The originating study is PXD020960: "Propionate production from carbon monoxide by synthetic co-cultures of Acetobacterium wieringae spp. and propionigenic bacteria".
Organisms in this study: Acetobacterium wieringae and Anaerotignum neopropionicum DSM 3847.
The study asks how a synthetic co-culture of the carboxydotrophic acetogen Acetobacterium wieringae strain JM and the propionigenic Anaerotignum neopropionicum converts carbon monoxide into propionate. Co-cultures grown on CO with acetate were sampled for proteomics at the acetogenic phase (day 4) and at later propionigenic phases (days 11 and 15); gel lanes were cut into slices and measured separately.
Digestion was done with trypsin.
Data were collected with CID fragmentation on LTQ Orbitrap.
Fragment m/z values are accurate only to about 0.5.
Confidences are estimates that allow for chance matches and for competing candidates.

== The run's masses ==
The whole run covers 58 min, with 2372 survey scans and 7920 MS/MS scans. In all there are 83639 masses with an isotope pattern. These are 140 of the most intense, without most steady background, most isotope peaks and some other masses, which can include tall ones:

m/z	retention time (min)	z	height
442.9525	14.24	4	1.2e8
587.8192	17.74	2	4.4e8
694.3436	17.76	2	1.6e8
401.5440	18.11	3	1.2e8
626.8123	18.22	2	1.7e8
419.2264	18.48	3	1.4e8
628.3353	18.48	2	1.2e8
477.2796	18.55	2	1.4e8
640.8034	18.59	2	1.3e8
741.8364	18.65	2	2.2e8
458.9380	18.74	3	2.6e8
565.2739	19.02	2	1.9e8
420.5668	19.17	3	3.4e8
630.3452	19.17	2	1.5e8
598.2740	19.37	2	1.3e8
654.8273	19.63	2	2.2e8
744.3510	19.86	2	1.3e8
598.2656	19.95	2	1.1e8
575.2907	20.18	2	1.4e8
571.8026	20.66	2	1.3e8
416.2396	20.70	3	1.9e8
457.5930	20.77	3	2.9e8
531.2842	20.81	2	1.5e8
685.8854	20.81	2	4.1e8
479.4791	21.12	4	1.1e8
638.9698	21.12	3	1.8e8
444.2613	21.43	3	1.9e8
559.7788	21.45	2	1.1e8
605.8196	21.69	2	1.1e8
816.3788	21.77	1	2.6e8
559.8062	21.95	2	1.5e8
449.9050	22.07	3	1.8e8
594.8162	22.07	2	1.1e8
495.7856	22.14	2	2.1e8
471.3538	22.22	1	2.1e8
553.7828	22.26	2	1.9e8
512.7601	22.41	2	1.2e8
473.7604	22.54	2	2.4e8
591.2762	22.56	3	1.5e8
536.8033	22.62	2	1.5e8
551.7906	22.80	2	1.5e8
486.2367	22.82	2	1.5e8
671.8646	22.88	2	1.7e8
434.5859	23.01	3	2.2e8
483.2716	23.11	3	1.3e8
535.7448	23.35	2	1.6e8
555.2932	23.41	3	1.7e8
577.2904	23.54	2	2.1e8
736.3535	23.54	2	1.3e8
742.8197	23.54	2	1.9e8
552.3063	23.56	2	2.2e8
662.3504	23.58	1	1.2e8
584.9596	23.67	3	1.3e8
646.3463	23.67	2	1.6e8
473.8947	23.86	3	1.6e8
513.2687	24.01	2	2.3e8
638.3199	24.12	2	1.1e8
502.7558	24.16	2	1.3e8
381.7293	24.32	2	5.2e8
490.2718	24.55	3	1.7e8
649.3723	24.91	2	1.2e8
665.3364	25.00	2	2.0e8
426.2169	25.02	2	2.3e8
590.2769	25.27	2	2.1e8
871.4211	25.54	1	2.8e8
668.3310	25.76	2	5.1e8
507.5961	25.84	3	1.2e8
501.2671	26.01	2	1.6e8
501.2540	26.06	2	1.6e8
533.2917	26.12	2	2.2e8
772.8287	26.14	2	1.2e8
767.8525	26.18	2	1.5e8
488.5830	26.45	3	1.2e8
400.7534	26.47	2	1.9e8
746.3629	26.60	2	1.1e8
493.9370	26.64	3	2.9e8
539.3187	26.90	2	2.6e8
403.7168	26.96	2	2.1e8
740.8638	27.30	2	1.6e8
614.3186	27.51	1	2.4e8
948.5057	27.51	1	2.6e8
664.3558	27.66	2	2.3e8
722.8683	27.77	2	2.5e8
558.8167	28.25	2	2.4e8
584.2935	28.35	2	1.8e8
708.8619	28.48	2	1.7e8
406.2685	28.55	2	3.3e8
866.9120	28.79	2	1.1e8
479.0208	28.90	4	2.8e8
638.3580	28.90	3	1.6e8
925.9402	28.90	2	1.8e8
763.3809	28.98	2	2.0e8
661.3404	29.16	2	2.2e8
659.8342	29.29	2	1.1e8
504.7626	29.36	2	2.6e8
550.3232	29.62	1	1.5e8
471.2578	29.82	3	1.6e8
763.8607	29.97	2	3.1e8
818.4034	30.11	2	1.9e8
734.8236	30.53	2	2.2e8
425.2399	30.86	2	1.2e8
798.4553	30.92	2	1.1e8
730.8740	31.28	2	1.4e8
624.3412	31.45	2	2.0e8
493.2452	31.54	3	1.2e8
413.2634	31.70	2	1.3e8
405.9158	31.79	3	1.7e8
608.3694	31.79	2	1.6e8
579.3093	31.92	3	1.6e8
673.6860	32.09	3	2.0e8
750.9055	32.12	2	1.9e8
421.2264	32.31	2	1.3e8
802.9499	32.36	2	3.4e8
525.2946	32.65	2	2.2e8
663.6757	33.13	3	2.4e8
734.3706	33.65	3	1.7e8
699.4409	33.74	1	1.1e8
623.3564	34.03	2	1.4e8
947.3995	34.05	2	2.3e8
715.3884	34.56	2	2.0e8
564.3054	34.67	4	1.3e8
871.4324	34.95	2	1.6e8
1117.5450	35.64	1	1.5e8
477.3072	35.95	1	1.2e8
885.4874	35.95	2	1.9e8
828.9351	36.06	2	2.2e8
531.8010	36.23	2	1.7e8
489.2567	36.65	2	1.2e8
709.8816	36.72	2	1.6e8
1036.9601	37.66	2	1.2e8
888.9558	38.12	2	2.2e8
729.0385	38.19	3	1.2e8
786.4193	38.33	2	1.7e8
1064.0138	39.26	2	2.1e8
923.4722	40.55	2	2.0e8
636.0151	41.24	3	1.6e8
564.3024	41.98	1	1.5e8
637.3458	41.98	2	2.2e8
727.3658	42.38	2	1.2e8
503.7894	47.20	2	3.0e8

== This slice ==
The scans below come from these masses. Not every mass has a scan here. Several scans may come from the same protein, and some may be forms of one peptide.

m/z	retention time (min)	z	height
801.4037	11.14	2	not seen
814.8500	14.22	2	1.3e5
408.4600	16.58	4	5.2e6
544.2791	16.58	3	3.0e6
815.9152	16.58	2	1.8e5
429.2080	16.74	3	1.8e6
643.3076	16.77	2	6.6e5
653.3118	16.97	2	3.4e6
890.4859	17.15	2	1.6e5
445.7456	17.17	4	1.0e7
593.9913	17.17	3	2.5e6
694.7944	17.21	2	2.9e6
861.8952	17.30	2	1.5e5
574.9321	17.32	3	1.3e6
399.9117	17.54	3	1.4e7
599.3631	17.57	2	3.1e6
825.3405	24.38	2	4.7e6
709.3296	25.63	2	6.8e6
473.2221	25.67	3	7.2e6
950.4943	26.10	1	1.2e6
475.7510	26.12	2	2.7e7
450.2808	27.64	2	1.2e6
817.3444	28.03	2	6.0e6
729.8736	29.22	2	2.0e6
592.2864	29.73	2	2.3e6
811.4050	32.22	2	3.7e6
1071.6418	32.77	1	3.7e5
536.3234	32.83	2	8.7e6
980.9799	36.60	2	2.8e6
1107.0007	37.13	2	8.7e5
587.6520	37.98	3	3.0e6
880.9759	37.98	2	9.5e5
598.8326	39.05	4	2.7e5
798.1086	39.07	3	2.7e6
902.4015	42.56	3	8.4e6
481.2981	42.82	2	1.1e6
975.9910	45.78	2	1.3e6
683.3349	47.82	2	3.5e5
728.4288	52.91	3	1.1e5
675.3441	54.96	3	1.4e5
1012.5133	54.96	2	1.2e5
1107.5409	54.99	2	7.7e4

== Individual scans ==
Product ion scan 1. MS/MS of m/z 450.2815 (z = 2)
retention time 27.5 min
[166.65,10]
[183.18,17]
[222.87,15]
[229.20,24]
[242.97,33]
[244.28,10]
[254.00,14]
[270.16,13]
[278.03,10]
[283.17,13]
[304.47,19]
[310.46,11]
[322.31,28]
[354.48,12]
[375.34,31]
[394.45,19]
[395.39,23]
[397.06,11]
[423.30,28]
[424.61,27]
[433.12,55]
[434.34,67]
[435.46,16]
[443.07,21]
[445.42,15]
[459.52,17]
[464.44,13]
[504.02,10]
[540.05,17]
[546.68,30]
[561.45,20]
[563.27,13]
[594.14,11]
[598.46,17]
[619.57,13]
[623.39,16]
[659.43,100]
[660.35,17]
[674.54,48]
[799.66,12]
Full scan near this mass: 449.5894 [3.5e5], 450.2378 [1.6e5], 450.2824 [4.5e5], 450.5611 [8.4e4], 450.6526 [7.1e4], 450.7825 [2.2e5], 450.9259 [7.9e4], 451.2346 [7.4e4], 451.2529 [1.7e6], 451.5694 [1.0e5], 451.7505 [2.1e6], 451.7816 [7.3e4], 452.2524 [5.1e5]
Fragment matches: no ion series assigned
Matches: not identified

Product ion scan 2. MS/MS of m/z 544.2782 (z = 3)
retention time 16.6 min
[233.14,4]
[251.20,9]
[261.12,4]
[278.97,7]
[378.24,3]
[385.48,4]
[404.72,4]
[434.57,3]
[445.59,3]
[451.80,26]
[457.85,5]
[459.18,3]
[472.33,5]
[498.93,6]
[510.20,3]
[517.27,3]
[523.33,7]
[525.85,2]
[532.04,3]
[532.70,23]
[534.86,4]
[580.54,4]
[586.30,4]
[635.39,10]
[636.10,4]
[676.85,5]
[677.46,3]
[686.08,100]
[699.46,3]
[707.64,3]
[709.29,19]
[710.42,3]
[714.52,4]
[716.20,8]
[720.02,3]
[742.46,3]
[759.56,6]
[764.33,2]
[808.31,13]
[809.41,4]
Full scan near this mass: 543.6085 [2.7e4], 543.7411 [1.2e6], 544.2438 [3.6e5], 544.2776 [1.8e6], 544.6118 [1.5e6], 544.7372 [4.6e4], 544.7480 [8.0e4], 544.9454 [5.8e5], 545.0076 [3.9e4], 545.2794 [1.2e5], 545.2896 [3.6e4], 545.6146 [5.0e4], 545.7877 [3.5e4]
Fragment matches: 523.33 -> b9^2; 586.30 -> y5; 699.46 -> b6; 714.52 -> y6; 759.56 -> y13^2
Matches: {"LSDRVQAM(+15.99)QNSPIR": "probable"}
From: Aminotransferase (CLNEO_23410, A0A136WD18, Anaerotignum neopropionicum)

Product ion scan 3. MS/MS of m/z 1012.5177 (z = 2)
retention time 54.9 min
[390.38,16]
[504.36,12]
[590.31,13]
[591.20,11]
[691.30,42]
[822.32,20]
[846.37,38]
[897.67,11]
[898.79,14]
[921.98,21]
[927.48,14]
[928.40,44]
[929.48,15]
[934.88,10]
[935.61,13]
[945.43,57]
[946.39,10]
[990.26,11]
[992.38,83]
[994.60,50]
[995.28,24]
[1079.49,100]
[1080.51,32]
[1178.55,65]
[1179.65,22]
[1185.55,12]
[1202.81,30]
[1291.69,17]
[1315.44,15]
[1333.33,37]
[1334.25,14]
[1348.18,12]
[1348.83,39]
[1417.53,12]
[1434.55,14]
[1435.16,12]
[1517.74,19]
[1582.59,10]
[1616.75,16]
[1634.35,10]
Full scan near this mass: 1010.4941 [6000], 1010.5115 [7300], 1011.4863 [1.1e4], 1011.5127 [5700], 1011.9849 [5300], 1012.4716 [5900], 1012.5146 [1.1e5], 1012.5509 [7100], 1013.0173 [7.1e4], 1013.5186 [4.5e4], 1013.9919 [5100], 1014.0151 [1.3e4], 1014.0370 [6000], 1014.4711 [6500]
Fragment matches: 390.38 -> y3; 590.31 -> y5; 691.30 -> y6; 822.32 -> y7; 846.37 -> b8; 921.98 -> b18^2; 927.48 -> b9-H2O; 928.40 -> b9-NH3; 929.48 -> b9-NH3 M+1; 935.61 -> y8; 945.43 -> b9; 946.39 -> b9 M+1; 992.38 -> y9; 1079.49 -> y10; 1080.51 -> y10 M+1; 1178.55 -> y11; 1179.65 -> y11 M+1; 1185.55 -> b12-NH3; 1202.81 -> b12; 1291.69 -> y12; 1315.44 -> b13-H2O; 1348.83 -> y13; 1417.53 -> b14-NH3; 1434.55 -> b14; 1517.74 -> b15-H2O; 1582.59 -> y15; 1616.75 -> b16-H2O
Matches: {"VLNDSFGLVSGLMTTVHAY": "confident"}
From: Glyceraldehyde-3-phosphate dehydrogenase (gap, A0A5D0WNV3, Acetobacterium wieringae)

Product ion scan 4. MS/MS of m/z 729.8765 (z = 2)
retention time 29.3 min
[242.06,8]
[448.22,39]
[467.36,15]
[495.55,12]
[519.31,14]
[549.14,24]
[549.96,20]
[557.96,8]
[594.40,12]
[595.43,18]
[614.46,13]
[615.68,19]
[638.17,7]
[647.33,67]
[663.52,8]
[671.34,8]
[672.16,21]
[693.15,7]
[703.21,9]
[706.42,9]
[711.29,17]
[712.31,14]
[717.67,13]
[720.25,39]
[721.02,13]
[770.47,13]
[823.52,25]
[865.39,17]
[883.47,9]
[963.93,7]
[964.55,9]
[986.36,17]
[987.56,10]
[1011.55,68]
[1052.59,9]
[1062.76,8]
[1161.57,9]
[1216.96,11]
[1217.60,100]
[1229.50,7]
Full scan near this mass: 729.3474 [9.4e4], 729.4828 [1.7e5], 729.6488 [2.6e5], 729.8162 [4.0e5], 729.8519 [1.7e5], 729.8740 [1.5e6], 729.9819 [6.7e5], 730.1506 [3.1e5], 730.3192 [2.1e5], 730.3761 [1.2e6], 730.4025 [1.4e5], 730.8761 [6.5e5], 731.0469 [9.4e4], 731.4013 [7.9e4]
Fragment matches: 448.22 -> y5; 467.36 -> a5; 495.55 -> b5; 594.40 -> b6; 647.33 -> b13^2; 865.39 -> y8; 883.47 -> b8; 964.55 -> y9; 1011.55 -> b9; 1217.60 -> y12
Matches: {"KIPGVVC(+57.02)EQPGGAF": "probable"}
From: Aminotransferase (CLNEO_23410, A0A136WD18, Anaerotignum neopropionicum)

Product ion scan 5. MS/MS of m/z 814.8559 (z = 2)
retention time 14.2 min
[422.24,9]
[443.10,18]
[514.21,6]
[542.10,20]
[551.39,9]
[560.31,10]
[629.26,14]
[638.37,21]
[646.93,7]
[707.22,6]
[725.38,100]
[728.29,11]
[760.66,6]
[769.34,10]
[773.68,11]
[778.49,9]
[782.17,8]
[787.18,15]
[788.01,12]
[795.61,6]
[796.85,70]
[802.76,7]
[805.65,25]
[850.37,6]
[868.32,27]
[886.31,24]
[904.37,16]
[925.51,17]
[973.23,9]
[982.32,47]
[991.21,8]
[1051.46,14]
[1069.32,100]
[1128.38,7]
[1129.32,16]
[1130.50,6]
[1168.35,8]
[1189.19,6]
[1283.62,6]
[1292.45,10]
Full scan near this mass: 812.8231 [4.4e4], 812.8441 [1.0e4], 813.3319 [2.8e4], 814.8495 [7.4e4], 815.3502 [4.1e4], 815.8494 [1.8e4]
Fragment matches: 422.24 -> y3; 443.10 -> b4-H2O; 542.10 -> b5-H2O; 551.39 -> y4; 560.31 -> b5; 629.26 -> b6-H2O; 638.37 -> y5; 725.38 -> y6; 886.31 -> b9-H2O; 904.37 -> b9; 925.51 -> y8; 982.32 -> y9; 1051.46 -> y10-H2O; 1069.32 -> y10; 1283.62 -> y12
Matches: {"ESEDVSGTVSSEM(+15.99)QK": "confident"}
From: Protein-export membrane protein SecF (secF, A0A136WDQ0, Anaerotignum neopropionicum)

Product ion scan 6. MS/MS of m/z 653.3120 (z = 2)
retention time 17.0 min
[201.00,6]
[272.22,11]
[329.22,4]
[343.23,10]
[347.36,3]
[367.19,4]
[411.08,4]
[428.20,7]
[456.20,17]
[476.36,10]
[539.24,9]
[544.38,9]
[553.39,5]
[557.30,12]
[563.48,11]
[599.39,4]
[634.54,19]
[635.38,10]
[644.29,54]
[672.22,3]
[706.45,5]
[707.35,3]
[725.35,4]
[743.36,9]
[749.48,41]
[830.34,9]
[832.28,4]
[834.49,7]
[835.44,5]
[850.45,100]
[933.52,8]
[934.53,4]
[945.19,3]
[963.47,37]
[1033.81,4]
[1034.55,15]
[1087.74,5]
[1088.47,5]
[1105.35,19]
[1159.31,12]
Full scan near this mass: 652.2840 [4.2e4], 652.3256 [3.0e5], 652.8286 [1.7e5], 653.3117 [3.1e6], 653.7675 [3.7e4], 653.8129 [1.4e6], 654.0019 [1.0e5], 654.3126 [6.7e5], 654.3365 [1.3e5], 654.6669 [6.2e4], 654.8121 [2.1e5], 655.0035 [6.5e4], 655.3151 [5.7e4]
Fragment matches: 272.22 -> b3; 329.22 -> y3-H2O; 343.23 -> b4; 347.36 -> y3; 428.20 -> a5; 456.20 -> b5; 476.36 -> y4; 539.24 -> b6-H2O; 544.38 -> y11-H2O^2; 553.39 -> y11^2; 557.30 -> b6; 563.48 -> y5; 634.54 -> y6; 635.38 -> y6 M+1; 644.29 -> prec-H2O^2; 672.22 -> b7; 725.35 -> b8-H2O; 743.36 -> b8; 749.48 -> y7; 830.34 -> b9; 832.28 -> y8-H2O; 850.45 -> y8; 963.47 -> y9; 1034.55 -> y10; 1087.74 -> y11-H2O; 1105.35 -> y11; 1159.31 -> b12
Matches: {"AEAALTDASEEAK": "confident"}
From: Protein GrpE (grpE, A0A1F2PEN2, Acetobacterium wieringae)

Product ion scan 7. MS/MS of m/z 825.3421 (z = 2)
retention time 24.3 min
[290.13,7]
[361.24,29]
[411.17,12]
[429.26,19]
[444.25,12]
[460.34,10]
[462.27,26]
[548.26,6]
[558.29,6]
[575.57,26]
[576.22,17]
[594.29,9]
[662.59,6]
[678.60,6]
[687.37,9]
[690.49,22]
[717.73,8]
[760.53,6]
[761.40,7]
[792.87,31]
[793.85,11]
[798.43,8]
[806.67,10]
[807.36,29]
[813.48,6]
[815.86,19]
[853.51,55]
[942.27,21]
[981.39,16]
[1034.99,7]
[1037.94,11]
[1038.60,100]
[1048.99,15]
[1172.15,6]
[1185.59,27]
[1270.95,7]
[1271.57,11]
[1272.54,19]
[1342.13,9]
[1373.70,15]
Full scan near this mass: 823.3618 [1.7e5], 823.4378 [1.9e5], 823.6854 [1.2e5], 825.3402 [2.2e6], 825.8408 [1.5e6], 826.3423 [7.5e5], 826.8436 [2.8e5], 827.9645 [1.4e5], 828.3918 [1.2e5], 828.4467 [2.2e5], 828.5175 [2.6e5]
Fragment matches: 290.13 -> y2; 361.24 -> y3; 460.34 -> y4; 558.29 -> y5-NH3; 575.57 -> y5; 594.29 -> b5-H2O; 678.60 -> y12-H2O^2; 687.37 -> y12^2; 690.49 -> y6; 853.51 -> y7; 942.27 -> b8-H2O; 981.39 -> y8; 1038.60 -> y9; 1185.59 -> y10; 1271.57 -> b11-H2O; 1272.54 -> y11 or b11-NH3; 1373.70 -> y12
Matches: {"EM(+15.99)TSFGQYDDVADR": "confident"}
From: Aminotransferase (CLNEO_23410, A0A136WD18, Anaerotignum neopropionicum)

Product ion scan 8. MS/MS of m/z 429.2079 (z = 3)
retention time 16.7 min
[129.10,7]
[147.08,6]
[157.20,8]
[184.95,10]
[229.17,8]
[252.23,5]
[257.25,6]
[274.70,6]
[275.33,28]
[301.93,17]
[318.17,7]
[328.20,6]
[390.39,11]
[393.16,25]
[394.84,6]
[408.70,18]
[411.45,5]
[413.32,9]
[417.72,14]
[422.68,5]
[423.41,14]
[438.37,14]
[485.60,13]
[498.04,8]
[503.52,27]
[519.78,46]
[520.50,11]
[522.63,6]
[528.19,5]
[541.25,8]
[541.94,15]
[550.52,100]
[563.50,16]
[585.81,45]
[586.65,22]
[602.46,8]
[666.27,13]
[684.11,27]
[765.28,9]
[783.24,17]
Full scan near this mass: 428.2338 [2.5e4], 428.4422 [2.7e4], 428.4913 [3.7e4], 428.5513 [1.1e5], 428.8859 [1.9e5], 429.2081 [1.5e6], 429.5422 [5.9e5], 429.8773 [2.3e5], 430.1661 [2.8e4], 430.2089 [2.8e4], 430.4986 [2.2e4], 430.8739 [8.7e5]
Fragment matches: 147.08 -> y1; 252.23 -> y4^2; 257.25 -> y2-H2O; 275.33 -> y2; 301.93 -> y5^2; 390.39 -> y3; 393.16 -> b3-H2O; 394.84 -> y7^2; 411.45 -> b3; 423.41 -> prec-H2O^3; 438.37 -> y8^2; 503.52 -> y4; 519.78 -> y9^2; 563.50 -> y10^2; 602.46 -> y5; 666.27 -> b6-H2O; 765.28 -> b7-H2O; 783.24 -> b7
Matches: {"C(+57.02)SYSGEVLDKK": "confident"}
From: Glutamine synthetase type III (FXB42_03820, A0A5D0WUB8, Acetobacterium wieringae)

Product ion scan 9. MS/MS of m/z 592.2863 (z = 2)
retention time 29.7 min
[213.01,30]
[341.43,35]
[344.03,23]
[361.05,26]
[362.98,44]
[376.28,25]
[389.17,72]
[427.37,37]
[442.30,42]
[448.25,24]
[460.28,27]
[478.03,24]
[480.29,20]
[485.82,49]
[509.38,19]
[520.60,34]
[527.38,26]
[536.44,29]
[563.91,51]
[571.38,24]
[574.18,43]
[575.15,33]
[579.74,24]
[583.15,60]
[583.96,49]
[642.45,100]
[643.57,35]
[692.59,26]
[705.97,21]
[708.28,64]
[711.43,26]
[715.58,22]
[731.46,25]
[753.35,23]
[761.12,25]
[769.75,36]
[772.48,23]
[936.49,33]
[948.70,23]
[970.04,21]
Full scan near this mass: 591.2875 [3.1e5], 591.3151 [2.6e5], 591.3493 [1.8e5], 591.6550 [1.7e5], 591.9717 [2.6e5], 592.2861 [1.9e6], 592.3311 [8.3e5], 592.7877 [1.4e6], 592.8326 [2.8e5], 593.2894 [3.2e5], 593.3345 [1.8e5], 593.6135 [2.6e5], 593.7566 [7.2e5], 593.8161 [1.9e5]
Fragment matches: 362.98 -> b3; 448.25 -> y4; 583.15 -> prec-H2O^2; 708.28 -> y6; 936.49 -> y8
Matches: {"SC(+57.02)DILFTEAK": "probable"}
From: Lactaldehyde reductase (fucO, A0A136WF12, Anaerotignum neopropionicum)

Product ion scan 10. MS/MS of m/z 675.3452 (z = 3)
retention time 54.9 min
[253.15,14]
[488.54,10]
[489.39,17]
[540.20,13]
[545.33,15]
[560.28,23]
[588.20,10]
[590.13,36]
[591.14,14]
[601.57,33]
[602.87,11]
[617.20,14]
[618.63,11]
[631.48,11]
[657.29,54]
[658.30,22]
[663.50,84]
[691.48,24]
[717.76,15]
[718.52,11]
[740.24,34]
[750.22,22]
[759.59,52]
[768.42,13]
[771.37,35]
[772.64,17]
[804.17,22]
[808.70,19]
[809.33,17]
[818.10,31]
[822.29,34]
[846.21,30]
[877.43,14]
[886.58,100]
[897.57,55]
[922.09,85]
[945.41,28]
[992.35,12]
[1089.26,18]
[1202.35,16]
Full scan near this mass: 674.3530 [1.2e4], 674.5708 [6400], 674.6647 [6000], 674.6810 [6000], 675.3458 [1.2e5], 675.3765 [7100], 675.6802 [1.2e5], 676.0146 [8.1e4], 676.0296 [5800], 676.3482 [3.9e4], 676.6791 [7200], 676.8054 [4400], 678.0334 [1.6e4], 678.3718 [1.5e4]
The same neutral mass as scan 3, in a different charge state and at about the same time. Shared peaks include scan 3's b8, b9, b12, b18^2, y5, y7 and y9.
Fragment matches: 253.15 -> y2; 540.20 -> y10^2; 545.33 -> b11^2; 590.13 -> y5; 591.14 -> y5 M+1; 601.57 -> b12^2; 717.76 -> b14^2; 759.59 -> b15-H2O^2; 768.42 -> b15^2; 804.17 -> y7-H2O; 818.10 -> b16^2; 822.29 -> y7; 846.21 -> b8; 877.43 -> b17-H2O^2; 886.58 -> b17^2; 922.09 -> b18^2; 945.41 -> b9; 992.35 -> y9; 1089.26 -> b11; 1202.35 -> b12
Matches: {"VLNDSFGLVSGLMTTVHAY": "confident"}
From: Glyceraldehyde-3-phosphate dehydrogenase (gap, A0A5D0WNV3, Acetobacterium wieringae)

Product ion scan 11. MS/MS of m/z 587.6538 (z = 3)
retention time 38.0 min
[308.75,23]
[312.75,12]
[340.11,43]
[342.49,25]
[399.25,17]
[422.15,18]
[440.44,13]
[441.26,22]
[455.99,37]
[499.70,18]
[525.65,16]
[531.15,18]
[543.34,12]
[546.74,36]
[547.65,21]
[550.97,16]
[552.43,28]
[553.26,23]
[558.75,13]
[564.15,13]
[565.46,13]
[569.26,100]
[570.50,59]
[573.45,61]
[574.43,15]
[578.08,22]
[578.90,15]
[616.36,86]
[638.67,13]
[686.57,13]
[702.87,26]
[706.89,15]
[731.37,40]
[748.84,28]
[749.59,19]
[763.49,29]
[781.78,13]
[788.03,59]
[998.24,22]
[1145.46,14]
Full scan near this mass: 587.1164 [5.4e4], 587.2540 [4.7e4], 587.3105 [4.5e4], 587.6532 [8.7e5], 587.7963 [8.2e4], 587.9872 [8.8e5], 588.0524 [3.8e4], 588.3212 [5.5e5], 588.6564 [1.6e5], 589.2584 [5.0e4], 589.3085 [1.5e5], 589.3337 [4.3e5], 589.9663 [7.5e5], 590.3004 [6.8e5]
Fragment matches: 308.75 -> y6^2; 499.70 -> b10^2; 546.74 -> y10^2; 564.15 -> y16^3 or b11-H2O^2; 573.45 -> b11^2; 616.36 -> y6; 638.67 -> y12^2; 702.87 -> y13^2; 731.37 -> y14^2; 749.59 -> b15-H2O^2; 763.49 -> y7; 788.03 -> y15^2; 1145.46 -> b11
Matches: {"ADLGEALKAEFPSSVVK": "confident"}
From: Protein-export membrane protein SecF (secF, A0A136WDQ0, Anaerotignum neopropionicum)

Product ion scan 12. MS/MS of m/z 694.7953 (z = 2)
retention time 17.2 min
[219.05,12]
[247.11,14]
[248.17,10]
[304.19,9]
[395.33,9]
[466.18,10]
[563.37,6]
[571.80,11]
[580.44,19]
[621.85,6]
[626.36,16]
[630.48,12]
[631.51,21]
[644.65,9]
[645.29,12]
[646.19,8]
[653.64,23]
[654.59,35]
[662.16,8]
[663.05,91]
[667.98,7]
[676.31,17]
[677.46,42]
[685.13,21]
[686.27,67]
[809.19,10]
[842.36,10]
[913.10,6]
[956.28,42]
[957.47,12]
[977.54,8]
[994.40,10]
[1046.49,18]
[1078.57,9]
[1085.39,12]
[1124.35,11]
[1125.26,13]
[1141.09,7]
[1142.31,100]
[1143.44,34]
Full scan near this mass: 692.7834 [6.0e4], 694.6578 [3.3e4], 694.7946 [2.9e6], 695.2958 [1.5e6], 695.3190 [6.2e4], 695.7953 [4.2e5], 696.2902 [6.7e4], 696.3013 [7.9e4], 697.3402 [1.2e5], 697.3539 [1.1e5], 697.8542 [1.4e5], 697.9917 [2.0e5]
Fragment matches: 219.05 -> a2; 247.11 -> b2; 304.19 -> b3; 395.33 -> y3; 466.18 -> y4; 563.37 -> y5-NH3; 571.80 -> y10^2; 580.44 -> y5; 676.31 -> b6-H2O; 686.27 -> prec-H2O^2; 809.19 -> b7; 842.36 -> y7; 956.28 -> y8; 957.47 -> y8 M+1; 977.54 -> b9-NH3; 994.40 -> b9; 1085.39 -> y9; 1124.35 -> b10-NH3 or y10-H2O; 1142.31 -> y10; 1143.44 -> y10 M+1
Matches: {"M(+15.99)VGENM(+15.99)DNAFTK": "confident"}
From: Phosphoglucomutase (LNN31_01180, A0ABY6HFD0, Acetobacterium wieringae)

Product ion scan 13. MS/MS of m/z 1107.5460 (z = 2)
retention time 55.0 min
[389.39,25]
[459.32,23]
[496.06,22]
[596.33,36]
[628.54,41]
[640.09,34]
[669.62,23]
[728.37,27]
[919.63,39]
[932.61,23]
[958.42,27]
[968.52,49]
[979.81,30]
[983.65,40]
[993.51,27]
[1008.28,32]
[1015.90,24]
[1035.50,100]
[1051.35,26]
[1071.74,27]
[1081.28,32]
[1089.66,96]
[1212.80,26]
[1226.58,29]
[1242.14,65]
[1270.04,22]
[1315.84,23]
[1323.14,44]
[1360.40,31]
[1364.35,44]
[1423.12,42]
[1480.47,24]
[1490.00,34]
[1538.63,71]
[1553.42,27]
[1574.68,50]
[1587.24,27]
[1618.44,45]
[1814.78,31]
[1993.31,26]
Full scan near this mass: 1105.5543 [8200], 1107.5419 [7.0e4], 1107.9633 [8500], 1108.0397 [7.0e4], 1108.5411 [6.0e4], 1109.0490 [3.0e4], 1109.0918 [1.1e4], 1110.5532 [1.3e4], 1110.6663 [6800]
Fragment matches: 596.33 -> y5; 640.09 -> b6; 1360.40 -> b12; 1364.35 -> y11; 1574.68 -> y13; 1618.44 -> b14; 1814.78 -> b16
Matches: {"IIGQEVPIM(+15.99)SFEEEPVSFF": "likely"}
From: Septum site-determining protein MinD (minD, A0A136WHX9, Anaerotignum neopropionicum), if the peptide is right

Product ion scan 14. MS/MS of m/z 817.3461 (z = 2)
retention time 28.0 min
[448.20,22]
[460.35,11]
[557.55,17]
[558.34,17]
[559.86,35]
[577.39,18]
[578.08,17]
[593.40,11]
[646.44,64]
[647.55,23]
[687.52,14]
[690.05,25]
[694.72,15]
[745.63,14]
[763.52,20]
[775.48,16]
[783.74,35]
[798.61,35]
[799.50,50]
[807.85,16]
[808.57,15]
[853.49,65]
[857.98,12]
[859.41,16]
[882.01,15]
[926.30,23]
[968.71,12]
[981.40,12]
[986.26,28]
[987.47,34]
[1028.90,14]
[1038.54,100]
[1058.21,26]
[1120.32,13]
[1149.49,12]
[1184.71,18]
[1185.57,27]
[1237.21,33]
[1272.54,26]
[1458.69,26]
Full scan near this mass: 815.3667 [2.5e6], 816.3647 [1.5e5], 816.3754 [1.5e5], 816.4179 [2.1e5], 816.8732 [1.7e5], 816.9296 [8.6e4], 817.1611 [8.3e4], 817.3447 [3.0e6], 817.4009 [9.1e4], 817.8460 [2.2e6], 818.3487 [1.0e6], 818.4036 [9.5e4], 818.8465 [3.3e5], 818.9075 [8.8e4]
Relative to scan 7, this peptide measures about 15.99 Da lighter. Shared peaks include scan 7's y4, y7, y8, y9, y10 and y12^2.
Fragment matches: 460.35 -> y4; 578.08 -> b5-H2O; 593.40 -> y10^2; 687.52 -> y12^2; 808.57 -> prec-H2O^2; 853.49 -> y7; 926.30 -> b8-H2O; 981.40 -> y8; 1038.54 -> y9; 1185.57 -> y10; 1272.54 -> y11
Matches: {"EMTSFGQYDDVADR": "confident"}
From: Aminotransferase (CLNEO_23410, A0A136WD18, Anaerotignum neopropionicum)

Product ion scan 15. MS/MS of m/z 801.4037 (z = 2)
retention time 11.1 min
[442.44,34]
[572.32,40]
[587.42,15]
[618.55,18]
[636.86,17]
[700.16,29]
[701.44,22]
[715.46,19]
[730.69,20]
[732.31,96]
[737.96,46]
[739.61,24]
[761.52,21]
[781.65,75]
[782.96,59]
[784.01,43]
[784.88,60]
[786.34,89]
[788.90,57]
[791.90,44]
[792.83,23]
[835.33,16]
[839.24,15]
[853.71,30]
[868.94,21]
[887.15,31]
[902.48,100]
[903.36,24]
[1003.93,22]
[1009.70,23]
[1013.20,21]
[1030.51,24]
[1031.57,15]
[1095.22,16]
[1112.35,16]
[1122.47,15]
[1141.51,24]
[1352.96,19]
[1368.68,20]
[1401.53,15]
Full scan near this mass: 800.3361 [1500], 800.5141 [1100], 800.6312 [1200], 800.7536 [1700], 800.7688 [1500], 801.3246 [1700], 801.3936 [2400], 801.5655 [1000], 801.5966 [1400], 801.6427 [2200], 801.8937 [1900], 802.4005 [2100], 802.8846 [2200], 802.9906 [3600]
Fragment matches: 572.32 -> b5; 701.44 -> y12^2; 732.31 -> y6; 786.34 -> y7-NH3; 791.90 -> prec-H2O^2; 902.48 -> y8; 903.36 -> y8 M+1; 1030.51 -> y9; 1031.57 -> y9 M+1; 1141.51 -> y10-NH3; 1368.68 -> b12; 1401.53 -> y12
Matches: {"LSNEQQVANQQQSK": "confident"}
From: ADP-ribosylglycohydrolase family protein (FXB42_14840, A0A5D0WI63, Acetobacterium wieringae)

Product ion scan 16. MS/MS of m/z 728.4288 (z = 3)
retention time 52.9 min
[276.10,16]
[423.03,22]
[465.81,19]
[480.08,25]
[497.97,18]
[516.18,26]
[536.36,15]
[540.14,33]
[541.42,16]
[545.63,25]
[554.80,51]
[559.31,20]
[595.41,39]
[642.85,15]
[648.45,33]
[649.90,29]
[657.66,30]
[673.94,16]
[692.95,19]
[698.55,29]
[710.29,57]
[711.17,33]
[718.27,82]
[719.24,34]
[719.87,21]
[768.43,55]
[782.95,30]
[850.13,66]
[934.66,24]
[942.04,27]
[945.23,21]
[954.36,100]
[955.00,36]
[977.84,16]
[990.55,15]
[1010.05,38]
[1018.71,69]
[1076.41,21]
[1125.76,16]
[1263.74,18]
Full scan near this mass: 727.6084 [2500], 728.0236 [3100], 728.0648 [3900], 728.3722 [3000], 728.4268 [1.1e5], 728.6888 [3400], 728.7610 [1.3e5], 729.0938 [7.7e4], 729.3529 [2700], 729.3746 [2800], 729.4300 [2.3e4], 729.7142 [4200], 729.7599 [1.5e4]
Fragment matches: 276.10 -> y2; 497.97 -> b10^2; 545.63 -> b11-H2O^2 or b11-NH3^2; 554.80 -> b11^2; 595.41 -> y10^2; 648.45 -> y5; 718.27 -> y13^2 or b14^2; 768.43 -> b15^2; 954.36 -> b18^2; 1010.05 -> b19-H2O^2; 1018.71 -> b19^2; 1076.41 -> y9
Matches: {"ALRVPVITGSLVDLTC(+57.02)VLEK": "possible"}
From: Glyceraldehyde-3-phosphate dehydrogenase (gap, A0A5D0WNV3, Acetobacterium wieringae), if the peptide is right

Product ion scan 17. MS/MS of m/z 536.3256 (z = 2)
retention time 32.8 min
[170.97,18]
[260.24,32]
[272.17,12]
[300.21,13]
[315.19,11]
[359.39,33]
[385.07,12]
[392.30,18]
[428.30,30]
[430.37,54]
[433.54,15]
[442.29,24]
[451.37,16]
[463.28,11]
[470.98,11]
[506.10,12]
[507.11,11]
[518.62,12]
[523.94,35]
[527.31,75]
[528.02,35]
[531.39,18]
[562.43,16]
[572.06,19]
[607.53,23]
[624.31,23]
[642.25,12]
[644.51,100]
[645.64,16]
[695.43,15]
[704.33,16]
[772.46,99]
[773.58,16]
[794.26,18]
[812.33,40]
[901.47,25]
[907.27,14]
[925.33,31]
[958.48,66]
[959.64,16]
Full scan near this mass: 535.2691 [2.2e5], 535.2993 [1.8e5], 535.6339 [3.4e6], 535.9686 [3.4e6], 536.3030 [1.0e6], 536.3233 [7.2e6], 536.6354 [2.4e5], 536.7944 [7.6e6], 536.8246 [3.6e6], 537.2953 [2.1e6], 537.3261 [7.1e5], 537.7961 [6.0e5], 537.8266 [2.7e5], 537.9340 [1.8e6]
Fragment matches: 170.97 -> b2; 260.24 -> y2; 272.17 -> a3; 300.21 -> b3; 359.39 -> y3; 428.30 -> b4; 430.37 -> y4; 451.37 -> y8^2; 527.31 -> prec-H2O^2; 531.39 -> y5; 624.31 -> b6-H2O; 642.25 -> b6; 644.51 -> y6; 645.64 -> y6 M+1; 695.43 -> b7-H2O; 772.46 -> y7; 773.58 -> y7 M+1; 812.33 -> b8; 901.47 -> y8; 925.33 -> b9; 958.48 -> y9; 959.64 -> y9 M+1
Matches: {"LGEQLTAVLK": "confident"}
From: Glutamine synthetase type III (FXB42_03820, A0A5D0WUB8, Acetobacterium wieringae)

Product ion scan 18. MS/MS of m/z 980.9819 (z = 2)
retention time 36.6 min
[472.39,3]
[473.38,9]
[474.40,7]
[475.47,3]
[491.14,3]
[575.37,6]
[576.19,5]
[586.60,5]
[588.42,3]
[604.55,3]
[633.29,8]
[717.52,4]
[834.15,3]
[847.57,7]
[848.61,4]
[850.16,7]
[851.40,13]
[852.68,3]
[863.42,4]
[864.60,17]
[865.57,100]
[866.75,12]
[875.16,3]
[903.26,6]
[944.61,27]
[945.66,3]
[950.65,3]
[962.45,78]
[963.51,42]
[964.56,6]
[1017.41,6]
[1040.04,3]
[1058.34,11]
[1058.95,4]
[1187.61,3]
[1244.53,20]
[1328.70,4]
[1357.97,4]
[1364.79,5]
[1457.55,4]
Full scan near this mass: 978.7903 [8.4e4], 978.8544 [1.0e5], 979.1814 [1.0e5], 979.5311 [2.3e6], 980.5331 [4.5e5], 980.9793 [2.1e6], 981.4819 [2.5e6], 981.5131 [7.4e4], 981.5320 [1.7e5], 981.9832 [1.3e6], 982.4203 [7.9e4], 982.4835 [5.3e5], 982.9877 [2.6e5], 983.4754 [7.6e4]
Fragment matches: 633.29 -> y5; 717.52 -> b6; 847.57 -> y7; 848.61 -> y7 M+1; 903.26 -> b8; 944.61 -> y8; 945.66 -> y8 M+1; 1017.41 -> b9; 1058.34 -> y9; 1187.61 -> y10; 1244.53 -> y11; 1328.70 -> b12; 1457.55 -> b13
Matches: {"VLFDEIGENPDVETVER": "confident"}
From: Lactaldehyde reductase (fucO, A0A136WF12, Anaerotignum neopropionicum)

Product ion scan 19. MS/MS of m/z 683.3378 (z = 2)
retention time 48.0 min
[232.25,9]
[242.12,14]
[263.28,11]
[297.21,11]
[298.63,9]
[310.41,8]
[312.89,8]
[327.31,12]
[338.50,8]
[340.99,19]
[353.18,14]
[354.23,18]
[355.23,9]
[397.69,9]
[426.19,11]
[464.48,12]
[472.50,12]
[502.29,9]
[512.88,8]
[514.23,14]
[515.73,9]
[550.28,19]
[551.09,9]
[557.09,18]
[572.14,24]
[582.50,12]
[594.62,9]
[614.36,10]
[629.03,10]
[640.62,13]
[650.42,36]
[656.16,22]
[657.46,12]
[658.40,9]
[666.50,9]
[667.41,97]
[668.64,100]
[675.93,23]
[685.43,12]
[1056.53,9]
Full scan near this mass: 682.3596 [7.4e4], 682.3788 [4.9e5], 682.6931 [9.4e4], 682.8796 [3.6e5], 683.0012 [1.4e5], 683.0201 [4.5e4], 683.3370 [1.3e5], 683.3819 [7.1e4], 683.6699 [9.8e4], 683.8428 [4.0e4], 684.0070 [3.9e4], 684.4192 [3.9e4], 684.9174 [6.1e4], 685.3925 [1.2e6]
Fragment matches: no ion series assigned
Matches: none found

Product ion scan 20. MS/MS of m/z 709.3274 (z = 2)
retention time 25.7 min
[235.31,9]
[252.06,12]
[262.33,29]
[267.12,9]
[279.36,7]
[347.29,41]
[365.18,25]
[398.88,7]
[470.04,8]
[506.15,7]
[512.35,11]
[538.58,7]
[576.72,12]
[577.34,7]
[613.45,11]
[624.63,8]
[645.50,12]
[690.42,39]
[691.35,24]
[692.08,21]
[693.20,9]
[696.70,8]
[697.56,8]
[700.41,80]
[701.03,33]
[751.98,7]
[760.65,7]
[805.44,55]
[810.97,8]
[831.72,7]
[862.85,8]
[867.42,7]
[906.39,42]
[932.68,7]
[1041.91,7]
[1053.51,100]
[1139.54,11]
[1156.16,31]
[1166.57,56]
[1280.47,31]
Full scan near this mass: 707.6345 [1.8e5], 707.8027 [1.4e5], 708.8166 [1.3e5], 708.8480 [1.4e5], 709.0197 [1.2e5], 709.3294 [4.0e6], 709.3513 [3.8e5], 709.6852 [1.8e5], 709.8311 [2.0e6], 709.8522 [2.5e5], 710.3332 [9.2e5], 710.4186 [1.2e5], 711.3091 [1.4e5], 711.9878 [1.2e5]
Fragment matches: 235.31 -> b2-NH3; 252.06 -> b2; 262.33 -> y2; 347.29 -> b3-H2O; 365.18 -> b3; 512.35 -> b4; 613.45 -> b5; 700.41 -> prec-H2O^2; 805.44 -> y7; 906.39 -> y8; 1053.51 -> y9; 1139.54 -> b10-NH3; 1166.57 -> y10; 1280.47 -> y11
Matches: {"HNIFTPAEMDSR": "confident"}
From: Glutamine synthetase type III (FXB42_03820, A0A5D0WUB8, Acetobacterium wieringae)

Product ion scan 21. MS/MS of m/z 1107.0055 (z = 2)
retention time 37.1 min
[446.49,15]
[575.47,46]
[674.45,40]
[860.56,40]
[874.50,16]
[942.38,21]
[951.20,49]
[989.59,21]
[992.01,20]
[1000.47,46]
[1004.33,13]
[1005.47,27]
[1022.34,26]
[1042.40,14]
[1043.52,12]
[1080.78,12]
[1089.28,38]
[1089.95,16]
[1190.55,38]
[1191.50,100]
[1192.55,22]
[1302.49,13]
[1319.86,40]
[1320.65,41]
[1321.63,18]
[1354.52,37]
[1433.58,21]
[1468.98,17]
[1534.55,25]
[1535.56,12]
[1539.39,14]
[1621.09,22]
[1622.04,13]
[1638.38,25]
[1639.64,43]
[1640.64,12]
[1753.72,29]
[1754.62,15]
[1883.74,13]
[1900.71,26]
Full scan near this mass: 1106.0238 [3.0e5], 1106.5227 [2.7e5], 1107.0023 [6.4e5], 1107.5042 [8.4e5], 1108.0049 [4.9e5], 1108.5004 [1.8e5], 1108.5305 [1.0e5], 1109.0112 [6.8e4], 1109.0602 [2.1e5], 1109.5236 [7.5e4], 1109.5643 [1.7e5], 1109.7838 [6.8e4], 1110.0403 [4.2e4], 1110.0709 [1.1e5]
Fragment matches: 446.49 -> y4; 575.47 -> y5; 674.45 -> y6; 860.56 -> y7; 951.20 -> y16^2; 989.59 -> y8; 1000.47 -> y17^2; 1004.33 -> b9-H2O; 1005.47 -> b9-NH3; 1022.34 -> b9; 1191.50 -> y10; 1192.55 -> y10 M+1; 1354.52 -> y11; 1539.39 -> b13; 1639.64 -> y14; 1640.64 -> y14 M+1; 1753.72 -> y15; 1754.62 -> y15 M+1; 1883.74 -> y16-NH3; 1900.71 -> y16
Matches: {"NVVFNGNNYSDEWVEEAAR": "confident"}
From: Glutamine synthetase type III (FXB42_03820, A0A5D0WUB8, Acetobacterium wieringae)

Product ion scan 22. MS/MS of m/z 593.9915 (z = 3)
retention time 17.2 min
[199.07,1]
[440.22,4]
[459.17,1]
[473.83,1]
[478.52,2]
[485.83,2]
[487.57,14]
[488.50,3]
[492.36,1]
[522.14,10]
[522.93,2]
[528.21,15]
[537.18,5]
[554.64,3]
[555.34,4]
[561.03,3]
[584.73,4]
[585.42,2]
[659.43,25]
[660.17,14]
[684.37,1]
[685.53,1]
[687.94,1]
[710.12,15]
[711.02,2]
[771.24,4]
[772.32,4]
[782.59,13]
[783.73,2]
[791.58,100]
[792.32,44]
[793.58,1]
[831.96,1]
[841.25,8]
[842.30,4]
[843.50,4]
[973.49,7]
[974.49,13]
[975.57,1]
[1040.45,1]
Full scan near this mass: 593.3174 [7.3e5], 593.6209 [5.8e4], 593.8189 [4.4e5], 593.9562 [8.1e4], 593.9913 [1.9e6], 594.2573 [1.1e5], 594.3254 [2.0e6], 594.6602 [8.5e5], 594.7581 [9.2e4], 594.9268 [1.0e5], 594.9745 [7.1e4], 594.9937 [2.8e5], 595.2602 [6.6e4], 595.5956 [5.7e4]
Fragment matches: 440.22 -> y12^3; 485.83 -> y9^2; 522.14 -> y14-H2O^3; 528.21 -> y14^3; 561.03 -> y15^3; 659.43 -> y12^2; 710.12 -> y13^2; 782.59 -> y14-H2O^2 or a7; 791.58 -> y14^2; 792.32 -> b7-H2O; 841.25 -> y15^2
Matches: {"VVYTPLHGSGNQPVRR": "probable"}
From: Phosphoglucomutase (LNN31_01180, A0ABY6HFD0, Acetobacterium wieringae)

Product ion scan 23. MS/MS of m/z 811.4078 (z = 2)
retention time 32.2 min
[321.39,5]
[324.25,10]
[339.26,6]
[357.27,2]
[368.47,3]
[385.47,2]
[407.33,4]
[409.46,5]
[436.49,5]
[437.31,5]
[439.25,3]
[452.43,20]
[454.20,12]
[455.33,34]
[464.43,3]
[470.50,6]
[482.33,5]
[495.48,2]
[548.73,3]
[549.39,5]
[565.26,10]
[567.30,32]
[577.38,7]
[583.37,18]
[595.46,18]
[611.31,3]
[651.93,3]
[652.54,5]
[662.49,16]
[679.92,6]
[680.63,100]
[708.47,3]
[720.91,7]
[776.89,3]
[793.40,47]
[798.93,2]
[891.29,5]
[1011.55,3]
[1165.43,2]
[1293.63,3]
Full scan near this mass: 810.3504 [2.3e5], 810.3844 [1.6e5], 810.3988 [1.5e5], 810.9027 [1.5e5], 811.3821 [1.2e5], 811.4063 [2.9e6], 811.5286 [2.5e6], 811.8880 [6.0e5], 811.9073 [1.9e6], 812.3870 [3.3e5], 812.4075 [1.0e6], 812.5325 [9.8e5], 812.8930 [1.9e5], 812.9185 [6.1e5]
Compared with scan 4, this peptide measures about 163.06 Da heavier. Recurring here: that scan's b5 and b9. Moved by the same mass: scan 4's y5 to 611.31 (y6 here).
Fragment matches: 321.39 -> b3-H2O; 339.26 -> b3; 439.25 -> y4-H2O; 495.48 -> b5; 577.38 -> b6-NH3; 583.37 -> b11^2; 611.31 -> y6; 1011.55 -> b9; 1165.43 -> b11; 1293.63 -> b13
Matches: {"KIPGVVC(+57.02)EQPGGAFY": "likely"}
From: Aminotransferase (CLNEO_23410, A0A136WD18, Anaerotignum neopropionicum), if the peptide is right

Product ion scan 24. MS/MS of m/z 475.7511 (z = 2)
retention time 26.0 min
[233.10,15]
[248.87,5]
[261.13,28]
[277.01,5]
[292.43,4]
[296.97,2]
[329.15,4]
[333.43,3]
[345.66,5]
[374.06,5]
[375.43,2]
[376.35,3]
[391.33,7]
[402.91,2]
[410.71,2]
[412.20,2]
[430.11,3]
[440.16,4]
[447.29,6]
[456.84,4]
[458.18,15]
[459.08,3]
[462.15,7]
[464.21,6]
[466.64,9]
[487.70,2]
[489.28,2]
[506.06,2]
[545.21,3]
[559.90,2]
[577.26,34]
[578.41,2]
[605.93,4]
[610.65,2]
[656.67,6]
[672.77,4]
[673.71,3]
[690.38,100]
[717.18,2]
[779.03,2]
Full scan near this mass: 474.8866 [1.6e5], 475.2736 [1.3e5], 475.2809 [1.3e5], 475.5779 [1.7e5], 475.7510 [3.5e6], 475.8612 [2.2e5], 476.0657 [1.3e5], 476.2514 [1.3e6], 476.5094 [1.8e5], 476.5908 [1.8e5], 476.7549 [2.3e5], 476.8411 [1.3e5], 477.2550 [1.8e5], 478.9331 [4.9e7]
Fragment matches: 233.10 -> a2; 261.13 -> b2; 391.33 -> y3; 462.15 -> y4; 466.64 -> prec-H2O^2; 489.28 -> b4; 577.26 -> y5; 578.41 -> y5 M+1; 690.38 -> y6
Matches: {"FIIDATDR": "confident"}
From: Glutamine synthetase type III (FXB42_03820, A0A5D0WUB8, Acetobacterium wieringae)

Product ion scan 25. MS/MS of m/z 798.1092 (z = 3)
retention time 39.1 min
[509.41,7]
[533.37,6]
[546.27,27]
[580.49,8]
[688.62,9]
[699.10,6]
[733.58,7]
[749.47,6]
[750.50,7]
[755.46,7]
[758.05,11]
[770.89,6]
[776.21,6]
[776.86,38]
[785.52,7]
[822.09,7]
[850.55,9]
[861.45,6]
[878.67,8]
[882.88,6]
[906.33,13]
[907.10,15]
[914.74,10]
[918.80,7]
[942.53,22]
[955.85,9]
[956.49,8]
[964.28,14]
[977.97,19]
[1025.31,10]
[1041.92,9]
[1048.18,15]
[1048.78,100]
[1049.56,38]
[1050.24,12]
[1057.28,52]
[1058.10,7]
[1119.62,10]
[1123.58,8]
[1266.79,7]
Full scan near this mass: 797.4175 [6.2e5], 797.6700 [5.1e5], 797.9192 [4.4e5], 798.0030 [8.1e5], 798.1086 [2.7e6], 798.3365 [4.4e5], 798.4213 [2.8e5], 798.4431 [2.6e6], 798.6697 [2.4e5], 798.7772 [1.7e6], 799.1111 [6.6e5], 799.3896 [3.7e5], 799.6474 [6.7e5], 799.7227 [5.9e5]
Fragment matches: 580.49 -> y5; 733.58 -> y7-NH3; 750.50 -> y7; 758.05 -> b17^2; 822.09 -> b19^2; 850.55 -> b20^2; 878.67 -> y9; 907.10 -> b21^2; 942.53 -> b22^2; 1048.78 -> y11
Matches: {"GILGANGIVGAGHNIAVGAGLAAQYK": "probable"}
From: Thiamine pyrophosphate-dependent dehydrogenase E1 component subunit alpha (FXB42_07610, A0A5D0WQH5, Acetobacterium wieringae)

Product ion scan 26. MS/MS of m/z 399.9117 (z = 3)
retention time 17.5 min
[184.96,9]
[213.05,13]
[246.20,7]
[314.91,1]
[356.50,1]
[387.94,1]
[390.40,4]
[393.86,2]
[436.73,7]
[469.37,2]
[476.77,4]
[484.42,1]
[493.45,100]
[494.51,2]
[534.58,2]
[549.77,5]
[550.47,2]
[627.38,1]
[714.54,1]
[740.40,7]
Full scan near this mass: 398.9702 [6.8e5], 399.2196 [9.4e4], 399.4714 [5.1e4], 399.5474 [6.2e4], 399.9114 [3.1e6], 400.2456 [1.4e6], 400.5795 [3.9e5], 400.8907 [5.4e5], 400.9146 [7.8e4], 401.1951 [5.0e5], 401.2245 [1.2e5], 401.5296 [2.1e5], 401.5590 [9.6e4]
Fragment matches: 184.96 -> a2; 213.05 -> b2; 246.20 -> y2; 436.73 -> y9^2; 476.77 -> b10^2; 493.45 -> y10^2; 549.77 -> y11^2; 714.54 -> y7
Matches: {"VIISAPAKGDVK": "confident"}
From: Glyceraldehyde-3-phosphate dehydrogenase (gap, A0A5D0WNV3, Acetobacterium wieringae)

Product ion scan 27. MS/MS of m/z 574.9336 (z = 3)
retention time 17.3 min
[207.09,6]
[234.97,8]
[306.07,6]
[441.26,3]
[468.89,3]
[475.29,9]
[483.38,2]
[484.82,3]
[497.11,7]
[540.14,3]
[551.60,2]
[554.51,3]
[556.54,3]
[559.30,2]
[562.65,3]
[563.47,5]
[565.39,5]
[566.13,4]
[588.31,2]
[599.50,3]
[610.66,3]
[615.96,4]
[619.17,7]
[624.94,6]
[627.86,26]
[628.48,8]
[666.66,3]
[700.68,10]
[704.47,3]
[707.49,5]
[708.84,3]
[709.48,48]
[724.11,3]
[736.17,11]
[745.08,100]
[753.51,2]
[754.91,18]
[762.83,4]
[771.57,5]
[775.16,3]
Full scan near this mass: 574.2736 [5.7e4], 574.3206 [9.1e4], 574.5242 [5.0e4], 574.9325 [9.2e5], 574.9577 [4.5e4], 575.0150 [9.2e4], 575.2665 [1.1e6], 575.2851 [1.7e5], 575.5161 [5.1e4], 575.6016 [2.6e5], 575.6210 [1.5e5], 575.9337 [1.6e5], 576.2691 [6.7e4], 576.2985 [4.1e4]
Fragment matches: 207.09 -> a2; 234.97 -> b2; 306.07 -> b3; 475.29 -> y5; 484.82 -> y9^2; 588.31 -> y6; 624.94 -> b11^2; 627.86 -> y12^2; 700.68 -> y13-NH3^2 or y13-H2O^2; 709.48 -> y13^2; 736.17 -> y14-H2O^2 or y14-NH3^2; 745.08 -> y14^2
Matches: {"AYAYGTQHDQLGGEGR": "confident"}
From: Glycoside hydrolase family 13 protein (FXB42_12540, A0A5D0WLH0, Acetobacterium wieringae)

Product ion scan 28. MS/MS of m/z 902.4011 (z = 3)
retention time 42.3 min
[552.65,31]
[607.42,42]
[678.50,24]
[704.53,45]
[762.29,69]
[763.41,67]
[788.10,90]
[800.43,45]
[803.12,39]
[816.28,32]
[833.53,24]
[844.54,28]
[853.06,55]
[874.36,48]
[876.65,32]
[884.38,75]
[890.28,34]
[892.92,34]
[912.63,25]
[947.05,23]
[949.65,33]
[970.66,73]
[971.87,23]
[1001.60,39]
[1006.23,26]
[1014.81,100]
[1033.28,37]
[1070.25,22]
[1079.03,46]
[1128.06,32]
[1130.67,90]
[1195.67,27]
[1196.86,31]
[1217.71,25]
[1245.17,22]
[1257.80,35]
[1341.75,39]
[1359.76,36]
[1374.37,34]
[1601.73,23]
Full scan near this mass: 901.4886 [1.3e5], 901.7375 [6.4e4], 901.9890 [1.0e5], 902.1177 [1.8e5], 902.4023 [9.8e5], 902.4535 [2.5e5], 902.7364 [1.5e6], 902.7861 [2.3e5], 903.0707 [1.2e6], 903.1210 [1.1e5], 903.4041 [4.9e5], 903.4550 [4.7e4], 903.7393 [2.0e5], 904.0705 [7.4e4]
Fragment matches: no ion series assigned
Matches: no reliable match

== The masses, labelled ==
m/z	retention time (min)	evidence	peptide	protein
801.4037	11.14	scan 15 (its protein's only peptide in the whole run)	LSNEQQVANQQQSK	ADP-ribosylglycohydrolase family protein (A0A5D0WI63) (rests on one peptide)
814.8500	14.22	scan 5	ESEDVSGTVSSEM(+15.99)QK	secF
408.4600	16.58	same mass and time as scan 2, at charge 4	LSDRVQAM(+15.99)QNSPIR	Aminotransferase (A0A136WD18)
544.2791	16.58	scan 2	LSDRVQAM(+15.99)QNSPIR	Aminotransferase (A0A136WD18)
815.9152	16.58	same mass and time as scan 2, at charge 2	LSDRVQAM(+15.99)QNSPIR	Aminotransferase (A0A136WD18)
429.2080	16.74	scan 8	C(+57.02)SYSGEVLDKK	Glutamine synthetase type III (A0A5D0WUB8)
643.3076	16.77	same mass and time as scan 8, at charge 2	C(+57.02)SYSGEVLDKK	Glutamine synthetase type III (A0A5D0WUB8)
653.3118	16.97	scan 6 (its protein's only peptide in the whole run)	AEAALTDASEEAK	grpE (rests on one peptide)
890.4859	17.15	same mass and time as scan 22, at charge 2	VVYTPLHGSGNQPVRR	Phosphoglucomutase (A0ABY6HFD0)
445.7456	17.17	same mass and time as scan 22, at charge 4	VVYTPLHGSGNQPVRR	Phosphoglucomutase (A0ABY6HFD0)
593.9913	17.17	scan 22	VVYTPLHGSGNQPVRR	Phosphoglucomutase (A0ABY6HFD0)
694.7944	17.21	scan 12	M(+15.99)VGENM(+15.99)DNAFTK	Phosphoglucomutase (A0ABY6HFD0)
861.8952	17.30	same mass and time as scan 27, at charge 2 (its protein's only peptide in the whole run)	AYAYGTQHDQLGGEGR	Glycoside hydrolase family 13 protein (A0A5D0WLH0) (rests on one peptide)
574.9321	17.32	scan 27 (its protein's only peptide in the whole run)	AYAYGTQHDQLGGEGR	Glycoside hydrolase family 13 protein (A0A5D0WLH0) (rests on one peptide)
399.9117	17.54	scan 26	VIISAPAKGDVK	gap
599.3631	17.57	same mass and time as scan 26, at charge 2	VIISAPAKGDVK	gap
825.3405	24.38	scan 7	EM(+15.99)TSFGQYDDVADR	Aminotransferase (A0A136WD18)
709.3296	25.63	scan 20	HNIFTPAEMDSR	Glutamine synthetase type III (A0A5D0WUB8)
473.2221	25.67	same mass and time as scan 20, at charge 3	HNIFTPAEMDSR	Glutamine synthetase type III (A0A5D0WUB8)
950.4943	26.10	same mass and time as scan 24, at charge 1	FIIDATDR	Glutamine synthetase type III (A0A5D0WUB8)
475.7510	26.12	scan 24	FIIDATDR	Glutamine synthetase type III (A0A5D0WUB8)
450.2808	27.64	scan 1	unknown	-
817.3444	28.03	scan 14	EMTSFGQYDDVADR	Aminotransferase (A0A136WD18)
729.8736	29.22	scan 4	KIPGVVC(+57.02)EQPGGAF	Aminotransferase (A0A136WD18)
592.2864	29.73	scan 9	SC(+57.02)DILFTEAK	fucO
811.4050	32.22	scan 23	KIPGVVC(+57.02)EQPGGAFY (uncertain)	Aminotransferase (A0A136WD18), if the peptide is right
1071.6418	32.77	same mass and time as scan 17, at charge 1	LGEQLTAVLK	Glutamine synthetase type III (A0A5D0WUB8)
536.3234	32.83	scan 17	LGEQLTAVLK	Glutamine synthetase type III (A0A5D0WUB8)
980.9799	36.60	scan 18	VLFDEIGENPDVETVER	fucO
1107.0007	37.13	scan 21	NVVFNGNNYSDEWVEEAAR	Glutamine synthetase type III (A0A5D0WUB8)
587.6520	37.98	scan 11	ADLGEALKAEFPSSVVK	secF
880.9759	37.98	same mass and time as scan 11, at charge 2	ADLGEALKAEFPSSVVK	secF
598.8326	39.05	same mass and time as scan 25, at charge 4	GILGANGIVGAGHNIAVGAGLAAQYK	Thiamine pyrophosphate-dependent dehydrogenase E1 component subunit alpha (A0A5D0WQH5)
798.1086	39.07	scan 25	GILGANGIVGAGHNIAVGAGLAAQYK	Thiamine pyrophosphate-dependent dehydrogenase E1 component subunit alpha (A0A5D0WQH5)
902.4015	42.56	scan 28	unknown	-
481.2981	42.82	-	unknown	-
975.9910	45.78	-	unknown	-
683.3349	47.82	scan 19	unknown	-
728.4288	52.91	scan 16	ALRVPVITGSLVDLTC(+57.02)VLEK (uncertain)	gap, if the peptide is right
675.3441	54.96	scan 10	VLNDSFGLVSGLMTTVHAY	gap
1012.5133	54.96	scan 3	VLNDSFGLVSGLMTTVHAY	gap
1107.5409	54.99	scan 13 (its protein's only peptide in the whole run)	IIGQEVPIM(+15.99)SFEEEPVSFF (uncertain)	minD, if the peptide is right (rests on one peptide)

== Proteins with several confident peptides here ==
- Scans 2, 4, 7 and 14: 3 peptides of Aminotransferase (CLNEO_23410, A0A136WD18, Anaerotignum neopropionicum). These scans cover residues 3-16, 213-226 and 307-320 of its 399 residues. Scan 23 may belong here too.
- Scans 3, 10 and 26: 2 peptides of Glyceraldehyde-3-phosphate dehydrogenase (gap, A0A5D0WNV3, Acetobacterium wieringae). These scans cover residues 118-129 and 163-181 of its 334 residues. Scan 16 may belong here too.
- Scans 5 and 11: 2 peptides of Protein-export membrane protein SecF (secF, A0A136WDQ0, Anaerotignum neopropionicum). These scans cover residues 98-129 of its 291 residues.
- Scans 8, 17, 20, 21 and 24: 5 peptides of Glutamine synthetase type III (FXB42_03820, A0A5D0WUB8, Acetobacterium wieringae). These scans cover residues 150-160, 393-402, 428-435, 504-522 and 550-561 of its 697 residues.
- Scans 9 and 18: 2 peptides of Lactaldehyde reductase (fucO, A0A136WF12, Anaerotignum neopropionicum). These scans cover residues 63-79 and 117-126 of its 367 residues.
- Scans 12 and 22: 2 peptides of Phosphoglucomutase (LNN31_01180, A0ABY6HFD0, Acetobacterium wieringae). These scans cover residues 201-212 and 228-243 of its 565 residues.